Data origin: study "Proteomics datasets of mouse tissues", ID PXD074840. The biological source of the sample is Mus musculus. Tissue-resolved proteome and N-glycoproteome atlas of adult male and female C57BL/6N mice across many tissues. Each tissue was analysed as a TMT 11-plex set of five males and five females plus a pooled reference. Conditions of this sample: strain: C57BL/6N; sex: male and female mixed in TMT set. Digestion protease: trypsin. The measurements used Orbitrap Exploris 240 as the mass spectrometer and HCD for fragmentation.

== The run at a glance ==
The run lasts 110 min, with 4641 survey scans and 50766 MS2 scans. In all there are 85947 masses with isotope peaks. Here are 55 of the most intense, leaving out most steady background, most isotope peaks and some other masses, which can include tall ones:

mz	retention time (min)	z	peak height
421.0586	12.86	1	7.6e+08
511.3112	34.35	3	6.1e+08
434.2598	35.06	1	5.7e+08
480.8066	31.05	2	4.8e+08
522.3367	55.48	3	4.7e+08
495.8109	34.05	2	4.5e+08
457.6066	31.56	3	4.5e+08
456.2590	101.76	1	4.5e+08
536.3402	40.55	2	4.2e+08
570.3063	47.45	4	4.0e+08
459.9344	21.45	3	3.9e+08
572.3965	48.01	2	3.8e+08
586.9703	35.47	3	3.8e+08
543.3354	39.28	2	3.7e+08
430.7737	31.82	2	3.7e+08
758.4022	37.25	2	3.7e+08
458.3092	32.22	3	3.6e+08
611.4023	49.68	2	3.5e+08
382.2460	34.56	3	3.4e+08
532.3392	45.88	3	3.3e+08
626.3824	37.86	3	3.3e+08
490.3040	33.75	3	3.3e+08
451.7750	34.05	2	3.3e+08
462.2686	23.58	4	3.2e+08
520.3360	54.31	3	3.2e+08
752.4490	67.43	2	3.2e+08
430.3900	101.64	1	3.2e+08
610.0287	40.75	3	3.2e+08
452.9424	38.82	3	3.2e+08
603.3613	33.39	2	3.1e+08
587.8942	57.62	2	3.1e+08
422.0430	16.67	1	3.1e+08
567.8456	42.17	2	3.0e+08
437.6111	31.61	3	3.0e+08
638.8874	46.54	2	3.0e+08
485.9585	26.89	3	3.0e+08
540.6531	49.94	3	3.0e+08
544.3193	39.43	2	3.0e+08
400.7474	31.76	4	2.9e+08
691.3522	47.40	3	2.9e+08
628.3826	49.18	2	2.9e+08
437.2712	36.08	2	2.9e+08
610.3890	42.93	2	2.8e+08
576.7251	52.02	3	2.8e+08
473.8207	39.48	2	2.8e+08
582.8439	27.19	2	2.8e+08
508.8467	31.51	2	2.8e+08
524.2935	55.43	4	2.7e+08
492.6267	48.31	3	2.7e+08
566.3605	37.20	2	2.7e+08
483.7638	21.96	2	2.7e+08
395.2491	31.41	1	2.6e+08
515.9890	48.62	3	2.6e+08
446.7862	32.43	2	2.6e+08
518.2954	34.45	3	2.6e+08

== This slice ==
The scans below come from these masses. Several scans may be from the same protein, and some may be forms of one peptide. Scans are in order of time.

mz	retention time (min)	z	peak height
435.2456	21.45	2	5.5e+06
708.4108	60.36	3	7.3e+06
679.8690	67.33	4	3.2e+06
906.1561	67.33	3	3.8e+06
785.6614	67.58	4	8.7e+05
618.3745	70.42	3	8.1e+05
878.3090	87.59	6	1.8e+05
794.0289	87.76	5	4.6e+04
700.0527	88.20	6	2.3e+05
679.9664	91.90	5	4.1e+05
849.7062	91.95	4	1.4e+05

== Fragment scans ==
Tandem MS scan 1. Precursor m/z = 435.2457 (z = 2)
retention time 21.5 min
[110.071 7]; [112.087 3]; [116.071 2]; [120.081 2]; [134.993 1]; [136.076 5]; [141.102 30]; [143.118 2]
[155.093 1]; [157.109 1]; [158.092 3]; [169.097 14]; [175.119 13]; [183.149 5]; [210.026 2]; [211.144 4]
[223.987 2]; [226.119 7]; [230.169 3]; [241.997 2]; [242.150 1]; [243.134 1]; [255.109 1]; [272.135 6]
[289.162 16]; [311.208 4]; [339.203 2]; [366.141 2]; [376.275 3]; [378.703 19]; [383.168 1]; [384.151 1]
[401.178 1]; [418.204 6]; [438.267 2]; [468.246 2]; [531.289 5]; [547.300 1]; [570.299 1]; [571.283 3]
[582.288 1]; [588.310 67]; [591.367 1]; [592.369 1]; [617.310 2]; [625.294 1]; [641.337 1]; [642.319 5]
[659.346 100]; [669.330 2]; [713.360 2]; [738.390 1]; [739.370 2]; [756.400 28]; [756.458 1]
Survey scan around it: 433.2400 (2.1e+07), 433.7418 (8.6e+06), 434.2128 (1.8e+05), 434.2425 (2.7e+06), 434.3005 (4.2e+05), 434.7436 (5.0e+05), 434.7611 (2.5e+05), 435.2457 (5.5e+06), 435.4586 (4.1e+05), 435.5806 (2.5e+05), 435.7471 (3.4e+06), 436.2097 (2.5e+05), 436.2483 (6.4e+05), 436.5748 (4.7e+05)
Marked peaks:
ion	m/z
y1 +R	175.119
y2 +N	289.162
b5	468.246
y1-18	157.109
y1-17	158.092
y2-17	272.135
Imm-R-17	112.087
Proposed sequence: [+42.0106]-ALPGSLNR (low)
Protein: tRNA (guanine(10)-N(2))-methyltransferase TRMT11 (Trmt11, Q9CWH5), if the peptide is right

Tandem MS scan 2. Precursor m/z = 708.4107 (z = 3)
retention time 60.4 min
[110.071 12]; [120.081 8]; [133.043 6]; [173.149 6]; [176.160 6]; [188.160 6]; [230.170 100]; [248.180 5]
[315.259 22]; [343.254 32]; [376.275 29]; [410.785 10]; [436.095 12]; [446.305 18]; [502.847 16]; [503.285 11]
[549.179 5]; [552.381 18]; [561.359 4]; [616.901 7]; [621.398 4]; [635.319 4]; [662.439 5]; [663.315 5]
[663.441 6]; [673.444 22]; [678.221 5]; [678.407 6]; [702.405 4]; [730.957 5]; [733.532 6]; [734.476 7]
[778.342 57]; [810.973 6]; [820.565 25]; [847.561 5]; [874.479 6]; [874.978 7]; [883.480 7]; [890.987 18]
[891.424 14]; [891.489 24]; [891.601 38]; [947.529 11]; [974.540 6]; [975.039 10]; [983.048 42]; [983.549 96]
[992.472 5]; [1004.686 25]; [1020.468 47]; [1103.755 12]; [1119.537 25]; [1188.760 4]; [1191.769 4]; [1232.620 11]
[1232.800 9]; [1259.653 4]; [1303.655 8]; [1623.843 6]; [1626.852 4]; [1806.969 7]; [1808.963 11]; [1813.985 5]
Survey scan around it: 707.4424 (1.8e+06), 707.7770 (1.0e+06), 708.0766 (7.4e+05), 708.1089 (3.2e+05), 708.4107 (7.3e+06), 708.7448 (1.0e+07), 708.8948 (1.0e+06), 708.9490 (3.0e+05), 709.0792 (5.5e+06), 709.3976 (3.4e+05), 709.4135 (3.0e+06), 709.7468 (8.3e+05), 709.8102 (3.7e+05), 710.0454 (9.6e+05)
Marked peaks:
ion	m/z
y1 +K[+229.1629]	376.275
y2 +K[+229.1629]	733.532
y3 +S	820.565
y3^2	410.785
y4 +A	891.601
y4^2	446.305
y5 +L	1004.686
y5^2	502.847
y6 +V	1103.755
y6^2	552.381
y7 +E	1232.800
y7^2	616.901
y8^2 +L	673.444
y9^2 +D	730.957
y10^2 +C[+57.0215]	810.973
y11^2 +C[+57.0215]	890.987
b1 +[+229.1629]-I	343.254
b2 +C[+57.0215]	503.285
b3 +C[+57.0215]	663.315
b4 +D	778.342
b5 +L	891.424
b6 +E	1020.468
b7 +V	1119.537
b8 +L	1232.620
b9 +A	1303.655
b11^2 +SK[+229.1629]	874.479
a1	315.259
a3	635.319
a6	992.472
precursor-18^3	702.405
C[+57.0215]C[+57.0215]D internal	436.095
C[+57.0215]C[+57.0215]DL internal	549.179
Imm-C(cam)	133.043
cleaved tag	230.170
b11^2 iso1	874.978
y11^2 iso1	891.489
Proposed sequence: [+229.1629]-IC[+57.0215]C[+57.0215]DLEVLASK[+229.1629]K[+229.1629] (very high)
Protein: Propionyl-CoA carboxylase beta chain, mitochondrial (Pccb, Q99MN9)

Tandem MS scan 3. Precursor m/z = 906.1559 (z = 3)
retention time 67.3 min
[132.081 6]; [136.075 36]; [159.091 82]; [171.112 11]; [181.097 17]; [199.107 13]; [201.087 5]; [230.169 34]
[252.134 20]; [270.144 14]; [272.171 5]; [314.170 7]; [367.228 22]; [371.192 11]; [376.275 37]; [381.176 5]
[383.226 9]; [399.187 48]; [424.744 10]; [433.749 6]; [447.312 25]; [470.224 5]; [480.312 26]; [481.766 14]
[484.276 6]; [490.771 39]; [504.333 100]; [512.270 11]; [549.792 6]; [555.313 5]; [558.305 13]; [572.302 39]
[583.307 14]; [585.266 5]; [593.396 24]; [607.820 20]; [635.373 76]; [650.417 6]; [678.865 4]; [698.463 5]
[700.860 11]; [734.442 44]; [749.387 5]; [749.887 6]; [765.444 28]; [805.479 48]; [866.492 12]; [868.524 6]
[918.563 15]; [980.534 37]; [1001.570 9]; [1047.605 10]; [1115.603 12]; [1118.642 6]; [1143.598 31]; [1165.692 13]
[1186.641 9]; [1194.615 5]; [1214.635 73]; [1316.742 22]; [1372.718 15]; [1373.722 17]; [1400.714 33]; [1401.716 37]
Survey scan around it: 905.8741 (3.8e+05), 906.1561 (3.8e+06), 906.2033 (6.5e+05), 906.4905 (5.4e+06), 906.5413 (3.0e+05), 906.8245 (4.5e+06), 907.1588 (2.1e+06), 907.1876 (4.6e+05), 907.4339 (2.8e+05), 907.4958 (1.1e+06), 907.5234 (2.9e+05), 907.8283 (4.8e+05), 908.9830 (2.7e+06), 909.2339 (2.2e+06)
Marked peaks:
ion	m/z
y1 +K[+229.1629]	376.275
y2 +A	447.312
y3 +G	504.333
y4 +M	635.373
y5 +V	734.442
y6 +A	805.479
y7 +I	918.563
y8 +E	1047.605
y9 +A	1118.642
y11 +PT	1316.742
b1 +[+229.1629]-H	367.228
b2 +L	480.312
b3 +L	593.396
b4 +G	650.417
b5 +D	765.444
b5^2	383.226
b6 +T	866.492
b6^2	433.749
b7 +N	980.534
b7^2	490.771
b8 +Y	1143.598
b8^2	572.302
b9 +A	1214.635
b9^2	607.820
b10 +W	1400.714
b10^2	700.860
b11^2 +P	749.387
b6-18^2	424.744
b7-18^2	481.766
a8	1115.603
a9	1186.641
a10	1372.718
LG internal	171.112
PT-18 internal	181.097
PT internal	199.107
AE internal	201.087
PTA-18 internal	252.134
PTA internal	270.144
AEI internal	314.170
PTAE internal	399.187
PTAEI internal	512.270
PTAEIA internal	583.307
Imm-Y	136.075
Imm-W	159.091
cleaved tag	230.169
b11^2 iso1	749.887
a10 iso1	1373.722
b10 iso1	1401.716
Proposed sequence: [+229.1629]-HLLGDTNYAWPTAEIAVMGAK[+229.1629] (very high)
Protein: Propionyl-CoA carboxylase beta chain, mitochondrial (Pccb, Q99MN9)

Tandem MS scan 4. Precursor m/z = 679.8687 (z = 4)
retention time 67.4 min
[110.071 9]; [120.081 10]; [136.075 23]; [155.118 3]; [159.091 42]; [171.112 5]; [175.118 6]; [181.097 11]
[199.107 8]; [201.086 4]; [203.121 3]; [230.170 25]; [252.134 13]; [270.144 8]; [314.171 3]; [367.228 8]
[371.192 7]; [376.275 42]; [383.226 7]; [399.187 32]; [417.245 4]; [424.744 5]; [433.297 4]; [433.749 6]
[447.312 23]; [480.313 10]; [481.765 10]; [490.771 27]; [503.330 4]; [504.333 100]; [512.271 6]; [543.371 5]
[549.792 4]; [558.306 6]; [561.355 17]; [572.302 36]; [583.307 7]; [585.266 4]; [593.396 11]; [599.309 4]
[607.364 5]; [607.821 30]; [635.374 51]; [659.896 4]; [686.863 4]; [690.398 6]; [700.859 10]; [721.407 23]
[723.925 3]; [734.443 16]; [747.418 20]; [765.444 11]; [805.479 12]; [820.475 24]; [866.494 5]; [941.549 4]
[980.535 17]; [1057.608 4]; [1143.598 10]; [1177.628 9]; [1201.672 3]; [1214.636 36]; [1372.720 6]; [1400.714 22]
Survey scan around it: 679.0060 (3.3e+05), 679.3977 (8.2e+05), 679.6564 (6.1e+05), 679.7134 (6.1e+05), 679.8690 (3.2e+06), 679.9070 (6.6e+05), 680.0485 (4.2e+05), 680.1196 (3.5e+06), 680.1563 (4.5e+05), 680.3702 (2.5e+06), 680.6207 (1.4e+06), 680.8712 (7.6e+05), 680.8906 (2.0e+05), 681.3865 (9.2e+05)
Same neutral mass as scan 3, at another charge and at about the same time. Shared peaks include scan 3's b10, b10^2, y1, y2, y3, y4, y5 and y6.
Marked peaks:
ion	m/z
y1 +K[+229.1629]	376.275
y2 +A	447.312
y3 +G	504.333
y4 +M	635.374
y5 +V	734.443
y6 +A	805.479
b1 +[+229.1629]-H	367.228
b2 +L	480.313
b3 +L	593.396
b5 +GD	765.444
b5^2	383.226
b6 +T	866.494
b6^2	433.749
b7 +N	980.535
b7^2	490.771
b8 +Y	1143.598
b8^2	572.302
b9 +A	1214.636
b9^2	607.821
b10 +W	1400.714
b10^2	700.859
y10-18	1201.672
b6-18^2	424.744
b7-18^2	481.765
b9-17^2	599.309
a10	1372.720
LG internal	171.112
PT-18 internal	181.097
PT internal	199.107
AE internal	201.086
PTA-18 internal	252.134
PTA internal	270.144
AEI internal	314.171
PTAE internal	399.187
PTAEI internal	512.271
PTAEIA internal	583.307
Imm-H	110.071
Imm-Y	136.075
Imm-W	159.091
cleaved tag	230.170
Proposed sequence: [+229.1629]-HLLGDTNYAWPTAEIAVMGAK[+229.1629] (very high)
Protein: Propionyl-CoA carboxylase beta chain, mitochondrial (Pccb, Q99MN9)

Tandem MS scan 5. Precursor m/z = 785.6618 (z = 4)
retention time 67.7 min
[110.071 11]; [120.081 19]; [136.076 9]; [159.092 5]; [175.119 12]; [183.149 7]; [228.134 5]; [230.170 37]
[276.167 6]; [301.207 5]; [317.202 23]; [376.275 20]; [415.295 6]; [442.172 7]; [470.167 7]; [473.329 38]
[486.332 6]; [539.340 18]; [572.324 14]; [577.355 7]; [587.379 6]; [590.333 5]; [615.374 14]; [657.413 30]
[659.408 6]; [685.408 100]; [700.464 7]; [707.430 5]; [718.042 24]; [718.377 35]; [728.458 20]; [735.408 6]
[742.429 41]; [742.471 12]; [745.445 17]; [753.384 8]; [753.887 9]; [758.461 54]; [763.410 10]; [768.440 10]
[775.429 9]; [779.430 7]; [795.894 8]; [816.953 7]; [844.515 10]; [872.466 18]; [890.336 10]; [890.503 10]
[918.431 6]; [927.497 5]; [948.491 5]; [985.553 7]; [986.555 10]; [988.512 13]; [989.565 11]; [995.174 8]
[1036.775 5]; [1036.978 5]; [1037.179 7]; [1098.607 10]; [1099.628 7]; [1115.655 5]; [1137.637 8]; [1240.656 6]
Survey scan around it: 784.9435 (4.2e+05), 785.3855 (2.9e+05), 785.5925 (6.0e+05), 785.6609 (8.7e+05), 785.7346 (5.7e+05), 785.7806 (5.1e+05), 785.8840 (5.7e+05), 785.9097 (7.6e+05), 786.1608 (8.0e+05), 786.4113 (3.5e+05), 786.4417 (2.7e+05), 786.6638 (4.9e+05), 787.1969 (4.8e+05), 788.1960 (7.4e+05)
Marked peaks:
ion	m/z
y1 +R	175.119
y7	763.410
y10^2 +LFR	590.333
y13^2 +LQE	775.429
y18^3	718.042
b4	657.413
b7 +SED	988.512
b12^2	795.894
Imm-F	120.081
cleaved tag	230.170
y18^3 iso1	718.377
Proposed sequence: [+229.1629]-VTNLSEDTRETDLQELFRPFGSISR (high)
Protein: Eukaryotic translation initiation factor 3 subunit G (Eif3g, Q9Z1D1)

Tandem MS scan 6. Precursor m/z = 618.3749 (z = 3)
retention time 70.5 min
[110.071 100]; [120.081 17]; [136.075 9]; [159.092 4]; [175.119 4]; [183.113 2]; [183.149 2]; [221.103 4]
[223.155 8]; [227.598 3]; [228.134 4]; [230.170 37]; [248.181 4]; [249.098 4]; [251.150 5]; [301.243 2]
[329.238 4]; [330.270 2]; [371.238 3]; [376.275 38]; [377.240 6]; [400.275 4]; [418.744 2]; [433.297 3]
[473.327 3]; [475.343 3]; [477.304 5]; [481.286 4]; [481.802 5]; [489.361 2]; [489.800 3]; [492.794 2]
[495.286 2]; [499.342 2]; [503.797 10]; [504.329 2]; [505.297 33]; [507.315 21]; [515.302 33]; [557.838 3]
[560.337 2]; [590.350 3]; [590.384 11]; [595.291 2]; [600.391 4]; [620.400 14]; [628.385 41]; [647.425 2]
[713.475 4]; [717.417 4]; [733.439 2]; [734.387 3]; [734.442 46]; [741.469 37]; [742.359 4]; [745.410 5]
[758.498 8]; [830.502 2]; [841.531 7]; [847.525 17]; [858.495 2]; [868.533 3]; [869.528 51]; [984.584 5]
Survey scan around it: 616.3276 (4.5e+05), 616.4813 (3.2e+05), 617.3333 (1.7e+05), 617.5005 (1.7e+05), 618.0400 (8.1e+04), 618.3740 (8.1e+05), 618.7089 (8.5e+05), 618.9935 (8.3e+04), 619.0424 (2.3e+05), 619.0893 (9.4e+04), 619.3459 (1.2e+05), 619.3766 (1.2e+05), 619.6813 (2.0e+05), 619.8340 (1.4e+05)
Marked peaks:
ion	m/z
y1 +K[+229.1629]	376.275
y2 +M	507.315
y3 +L	620.400
y4 +N	734.442
y5 +I	847.525
y6 +H	984.584
y6^2	492.794
b1 +[+229.1629]-V	329.238
b2 +A	400.275
b3 +D	515.302
b4 +L	628.385
b5 +L	741.469
b6 +Q	869.528
b7^2 +H	503.797
b8^2 +I	560.337
y4-17	717.417
y5-17	830.502
b7-17^2	495.286
a1	301.243
a4	600.391
a5	713.475
a6	841.531
HI-28 internal	223.155
IN internal	228.134
HI internal	251.150
Imm-H	110.071
cleaved tag	230.170
Proposed sequence: [+229.1629]-VADLLQHINLMK[+229.1629] (very high)
Protein: Receptor-type tyrosine-protein phosphatase kappa (Ptprk, P35822)

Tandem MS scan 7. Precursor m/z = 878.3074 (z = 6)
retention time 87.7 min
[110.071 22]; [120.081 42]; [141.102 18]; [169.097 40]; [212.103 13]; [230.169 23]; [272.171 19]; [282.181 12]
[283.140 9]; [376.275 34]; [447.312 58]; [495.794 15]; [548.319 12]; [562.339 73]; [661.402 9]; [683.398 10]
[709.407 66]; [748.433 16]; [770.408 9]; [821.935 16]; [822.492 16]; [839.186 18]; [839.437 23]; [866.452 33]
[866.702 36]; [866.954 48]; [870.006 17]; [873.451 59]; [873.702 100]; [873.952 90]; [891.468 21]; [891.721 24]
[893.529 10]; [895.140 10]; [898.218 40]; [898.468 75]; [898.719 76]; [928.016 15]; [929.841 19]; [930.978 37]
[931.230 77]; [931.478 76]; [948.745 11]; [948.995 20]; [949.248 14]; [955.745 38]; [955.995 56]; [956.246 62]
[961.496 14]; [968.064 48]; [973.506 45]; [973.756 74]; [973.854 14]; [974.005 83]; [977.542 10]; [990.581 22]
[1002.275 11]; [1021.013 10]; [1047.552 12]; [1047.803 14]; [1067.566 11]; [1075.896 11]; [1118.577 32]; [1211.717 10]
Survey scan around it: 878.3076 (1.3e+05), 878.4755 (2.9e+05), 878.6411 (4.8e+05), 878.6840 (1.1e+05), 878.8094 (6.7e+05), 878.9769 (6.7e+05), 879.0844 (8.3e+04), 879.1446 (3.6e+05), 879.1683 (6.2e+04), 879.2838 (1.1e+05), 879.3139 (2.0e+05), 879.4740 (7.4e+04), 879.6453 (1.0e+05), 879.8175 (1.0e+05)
Marked peaks:
ion	m/z
y1 +K[+229.1629]	376.275
y2 +A	447.312
y3 +D	562.339
y4 +F	709.407
y5 +L	822.492
y6 +A	893.529
y7 +P	990.581
y7^2	495.794
b13^2	1021.013
b17^3	895.140
b23^3	1118.577
Imm-H	110.071
Imm-F	120.081
cleaved tag	230.169
Proposed sequence: [+229.1629]-QYQAAYEQELK[+229.1629]DDLK[+229.1629]GDLSGHFEHVMVALVTAPALFDAK[+229.1629] (high)
Protein: Annexin A3 (Anxa3, O35639)

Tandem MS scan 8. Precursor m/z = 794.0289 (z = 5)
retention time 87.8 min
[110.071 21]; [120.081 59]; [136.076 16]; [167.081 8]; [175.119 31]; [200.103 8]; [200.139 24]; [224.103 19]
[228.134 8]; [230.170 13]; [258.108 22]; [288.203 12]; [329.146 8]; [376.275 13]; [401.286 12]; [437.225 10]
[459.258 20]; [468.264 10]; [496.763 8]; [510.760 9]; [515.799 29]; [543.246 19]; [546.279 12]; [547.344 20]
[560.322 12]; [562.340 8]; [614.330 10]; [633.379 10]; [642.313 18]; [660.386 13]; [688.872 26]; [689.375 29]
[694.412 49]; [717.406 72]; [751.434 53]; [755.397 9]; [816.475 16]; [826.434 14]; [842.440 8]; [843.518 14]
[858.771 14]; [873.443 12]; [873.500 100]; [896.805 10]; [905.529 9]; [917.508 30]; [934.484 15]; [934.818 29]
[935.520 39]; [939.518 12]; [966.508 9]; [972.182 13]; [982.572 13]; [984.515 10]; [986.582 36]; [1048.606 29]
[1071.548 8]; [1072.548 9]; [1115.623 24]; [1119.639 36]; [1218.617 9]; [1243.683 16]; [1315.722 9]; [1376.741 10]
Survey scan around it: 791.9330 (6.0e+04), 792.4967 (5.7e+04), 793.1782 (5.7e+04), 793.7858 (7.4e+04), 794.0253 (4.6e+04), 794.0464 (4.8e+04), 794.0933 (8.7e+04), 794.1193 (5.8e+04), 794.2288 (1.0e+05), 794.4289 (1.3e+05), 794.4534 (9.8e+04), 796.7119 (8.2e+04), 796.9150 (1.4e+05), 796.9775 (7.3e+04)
Marked peaks:
ion	m/z
y1 +R	175.119
y4 +HC[+57.0215]A	543.246
y5 +V	642.313
y6 +I	755.397
y7 +A	826.434
y8 +L	939.518
b2 +NI	228.134
b21^3	934.484
b22^3 +L	972.182
b13-17^2	935.520
a2	200.139
Imm-H	110.071
Imm-F	120.081
cleaved tag	230.170
b21^3 iso1	934.818
Proposed sequence: NISQK[+229.1629]DIEDSIK[+229.1629]GELSGHFEDLLLAIVHC[+57.0215]AR (high)
Protein: Annexin A3 (Anxa3, O35639)

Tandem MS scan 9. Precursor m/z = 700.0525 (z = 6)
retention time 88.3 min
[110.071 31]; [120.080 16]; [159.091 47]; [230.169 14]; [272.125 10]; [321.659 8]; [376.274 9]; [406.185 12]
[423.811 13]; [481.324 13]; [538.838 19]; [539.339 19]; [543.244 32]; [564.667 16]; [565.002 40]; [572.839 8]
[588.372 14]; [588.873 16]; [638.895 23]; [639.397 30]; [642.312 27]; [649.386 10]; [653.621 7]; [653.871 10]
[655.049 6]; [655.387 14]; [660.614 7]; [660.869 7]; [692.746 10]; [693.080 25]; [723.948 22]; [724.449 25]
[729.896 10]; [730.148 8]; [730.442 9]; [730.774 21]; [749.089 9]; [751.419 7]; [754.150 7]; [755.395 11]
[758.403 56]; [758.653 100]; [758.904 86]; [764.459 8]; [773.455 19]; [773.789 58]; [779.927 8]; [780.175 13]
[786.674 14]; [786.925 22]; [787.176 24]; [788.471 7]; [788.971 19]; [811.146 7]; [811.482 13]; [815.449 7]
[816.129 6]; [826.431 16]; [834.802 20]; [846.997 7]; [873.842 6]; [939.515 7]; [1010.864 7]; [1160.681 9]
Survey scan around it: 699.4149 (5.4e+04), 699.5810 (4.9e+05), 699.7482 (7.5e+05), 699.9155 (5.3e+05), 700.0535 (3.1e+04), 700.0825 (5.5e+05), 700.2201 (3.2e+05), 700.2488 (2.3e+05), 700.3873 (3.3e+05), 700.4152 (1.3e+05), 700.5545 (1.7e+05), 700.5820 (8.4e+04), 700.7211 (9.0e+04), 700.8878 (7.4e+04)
Compared with scan 8, this peptide measures about 229.16 Da heavier. Shared peaks include that scan's y4, y5, y6, y7 and y8. Moved by the same mass, divided by the ion's charge: scan 8's b21^3 to 1010.864.
Marked peaks:
ion	m/z
y3 +C[+57.0215]AR	406.185
y4 +H	543.244
y4^2	272.125
y5 +V	642.312
y5^2	321.659
y6 +I	755.395
y7 +A	826.431
y8 +L	939.515
b6^2	572.839
b9^2 +IED	751.419
b14^3	749.089
b17^3 +LSG	834.802
b21^3	1010.864
Imm-H	110.071
Imm-F	120.080
cleaved tag	230.169
Proposed sequence: [+229.1629]-NISQK[+229.1629]DIEDSIK[+229.1629]GELSGHFEDLLLAIVHC[+57.0215]AR (high)
Protein: Annexin A3 (Anxa3, O35639)

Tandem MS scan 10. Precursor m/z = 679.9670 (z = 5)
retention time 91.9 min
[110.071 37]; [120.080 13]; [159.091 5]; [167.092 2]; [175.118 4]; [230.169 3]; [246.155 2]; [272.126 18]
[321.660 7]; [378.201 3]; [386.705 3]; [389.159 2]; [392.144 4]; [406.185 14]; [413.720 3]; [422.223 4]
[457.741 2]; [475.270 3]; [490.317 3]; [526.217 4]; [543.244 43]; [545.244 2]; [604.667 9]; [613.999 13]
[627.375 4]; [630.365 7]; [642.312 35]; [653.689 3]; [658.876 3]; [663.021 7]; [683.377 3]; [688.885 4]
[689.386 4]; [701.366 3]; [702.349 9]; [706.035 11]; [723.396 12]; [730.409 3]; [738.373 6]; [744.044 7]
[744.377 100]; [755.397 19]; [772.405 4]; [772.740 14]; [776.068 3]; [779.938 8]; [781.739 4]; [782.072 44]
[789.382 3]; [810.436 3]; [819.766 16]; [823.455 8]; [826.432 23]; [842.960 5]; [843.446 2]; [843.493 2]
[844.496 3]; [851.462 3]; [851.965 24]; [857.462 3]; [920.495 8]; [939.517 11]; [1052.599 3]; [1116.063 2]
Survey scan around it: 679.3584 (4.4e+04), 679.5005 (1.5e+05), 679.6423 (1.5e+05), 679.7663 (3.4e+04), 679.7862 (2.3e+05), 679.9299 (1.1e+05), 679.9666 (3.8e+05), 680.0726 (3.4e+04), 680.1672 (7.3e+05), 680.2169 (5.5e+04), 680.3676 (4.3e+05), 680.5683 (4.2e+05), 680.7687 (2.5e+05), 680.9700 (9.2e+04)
Compared with scan 8, the neutral mass is about 570.31 Da lighter. The peaks in common include scan 8's y1, y4, y5, y6, y7 and y8. Moved by the same mass, divided by the ion's charge: scan 8's b21^3 to 744.377 (b16^3 here), b22^3 to 782.072 (b17^3 here).
Marked peaks:
ion	m/z
y1 +R	175.118
y2 +A	246.155
y3 +C[+57.0215]	406.185
y4 +H	543.244
y4^2	272.126
y5 +V	642.312
y5^2	321.660
y6 +I	755.397
y6^2	378.201
y7 +A	826.432
y7^2	413.720
y8 +L	939.517
y9 +L	1052.599
b4	702.349
b5 +S	789.382
b7^2 +IK[+229.1629]	630.365
b8^2 +G	658.876
b9^2 +E	723.396
b10^2 +L	779.938
b11^2 +S	823.455
b12^2 +G	851.965
b13^2 +H	920.495
b13^3	613.999
b14^3 +F	663.021
b15^3 +E	706.035
b16^2 +D	1116.063
b16^3	744.377
b17^3 +L	782.072
b18^3 +L	819.766
b19^3 +L	857.462
y3-17	389.159
y4-17	526.217
y6-17	738.373
b12-18^2	842.960
b12-17^2	843.446
FED internal	392.144
Imm-H	110.071
Imm-F	120.080
cleaved tag	230.169
Proposed sequence: [+229.1629]-DIEDSIK[+229.1629]GELSGHFEDLLLAIVHC[+57.0215]AR (very high)
Protein: Annexin A3 (Anxa3, O35639)

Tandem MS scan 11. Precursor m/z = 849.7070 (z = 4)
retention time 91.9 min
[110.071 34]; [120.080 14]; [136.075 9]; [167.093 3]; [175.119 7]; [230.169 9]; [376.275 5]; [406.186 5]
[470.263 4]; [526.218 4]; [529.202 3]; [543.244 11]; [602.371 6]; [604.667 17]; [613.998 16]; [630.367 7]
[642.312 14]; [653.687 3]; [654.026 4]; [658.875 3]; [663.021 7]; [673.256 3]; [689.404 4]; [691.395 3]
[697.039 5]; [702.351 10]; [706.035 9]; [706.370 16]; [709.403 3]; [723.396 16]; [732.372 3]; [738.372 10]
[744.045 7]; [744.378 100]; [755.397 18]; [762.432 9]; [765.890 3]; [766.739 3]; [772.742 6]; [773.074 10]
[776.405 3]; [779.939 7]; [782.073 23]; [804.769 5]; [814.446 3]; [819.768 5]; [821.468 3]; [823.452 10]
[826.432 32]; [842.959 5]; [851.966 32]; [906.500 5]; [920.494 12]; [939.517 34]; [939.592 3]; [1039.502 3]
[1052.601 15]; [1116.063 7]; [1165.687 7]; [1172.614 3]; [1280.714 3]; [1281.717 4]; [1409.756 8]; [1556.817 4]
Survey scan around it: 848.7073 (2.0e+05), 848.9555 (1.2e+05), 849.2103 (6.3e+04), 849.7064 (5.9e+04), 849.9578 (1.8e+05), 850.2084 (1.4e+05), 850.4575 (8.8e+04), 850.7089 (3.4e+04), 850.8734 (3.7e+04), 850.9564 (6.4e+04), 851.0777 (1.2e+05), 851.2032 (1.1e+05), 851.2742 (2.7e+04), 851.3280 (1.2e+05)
The same neutral mass as scan 10, in a different charge state and at about the same time. The peaks in common include scan 10's y1, y3, y4, y5, y6, y7, y8 and y9.
Marked peaks:
ion	m/z
y1 +R	175.119
y3 +C[+57.0215]A	406.186
y4 +H	543.244
y5 +V	642.312
y6 +I	755.397
y7 +A	826.432
y8 +L	939.517
y8^2	470.263
y9 +L	1052.601
y10 +L	1165.687
y11 +D	1280.714
y12 +E	1409.756
y13 +F	1556.817
b4	702.351
b7^2 +SIK[+229.1629]	630.367
b8^2 +G	658.875
b9^2 +E	723.396
b10^2 +L	779.939
b11^2 +S	823.452
b12^2 +G	851.966
b13^2 +H	920.494
b13^3	613.998
b14^3 +F	663.021
b15^3 +E	706.035
b16^2 +D	1116.063
b16^3	744.378
b17^2 +L	1172.614
b17^3	782.073
b18^3 +L	819.768
y4-17	526.218
y6-17	738.372
b11-18^2	814.446
b12-18^2	842.959
HFED internal	529.202
Imm-H	110.071
Imm-F	120.080
cleaved tag	230.169
b15^3 iso1	706.370
y11 iso1	1281.717
Proposed sequence: [+229.1629]-DIEDSIK[+229.1629]GELSGHFEDLLLAIVHC[+57.0215]AR (very high)
Protein: Annexin A3 (Anxa3, O35639)

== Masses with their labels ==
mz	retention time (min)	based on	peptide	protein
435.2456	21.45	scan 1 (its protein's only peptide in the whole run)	[+42.0106]-ALPGSLNR (uncertain)	Trmt11, if the peptide is right (rests on one peptide)
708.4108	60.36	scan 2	[+229.1629]-IC[+57.0215]C[+57.0215]DLEVLASK[+229.1629]K[+229.1629]	Pccb
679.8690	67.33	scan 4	[+229.1629]-HLLGDTNYAWPTAEIAVMGAK[+229.1629]	Pccb
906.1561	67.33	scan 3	[+229.1629]-HLLGDTNYAWPTAEIAVMGAK[+229.1629]	Pccb
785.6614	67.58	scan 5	[+229.1629]-VTNLSEDTRETDLQELFRPFGSISR	Eif3g
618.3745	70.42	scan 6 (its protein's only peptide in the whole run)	[+229.1629]-VADLLQHINLMK[+229.1629]	Ptprk (rests on one peptide)
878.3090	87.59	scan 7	[+229.1629]-QYQAAYEQELK[+229.1629]DDLK[+229.1629]GDLSGHFEHVMVALVTAPALFDAK[+229.1629]	Anxa3
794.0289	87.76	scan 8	NISQK[+229.1629]DIEDSIK[+229.1629]GELSGHFEDLLLAIVHC[+57.0215]AR	Anxa3
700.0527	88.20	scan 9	[+229.1629]-NISQK[+229.1629]DIEDSIK[+229.1629]GELSGHFEDLLLAIVHC[+57.0215]AR	Anxa3
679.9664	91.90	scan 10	[+229.1629]-DIEDSIK[+229.1629]GELSGHFEDLLLAIVHC[+57.0215]AR	Anxa3
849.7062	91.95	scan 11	[+229.1629]-DIEDSIK[+229.1629]GELSGHFEDLLLAIVHC[+57.0215]AR	Anxa3

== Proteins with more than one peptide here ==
- Scans 2, 3 and 4: 2 peptides of Propionyl-CoA carboxylase beta chain, mitochondrial (Pccb, Q99MN9). These scans cover residues 448-468 and 517-528 of its 541 residues.
- Scans 7, 8, 9, 10 and 11: 3 peptides of Annexin A3 (Anxa3, O35639). These scans cover residues 59-97 and 218-248 of its 323 residues.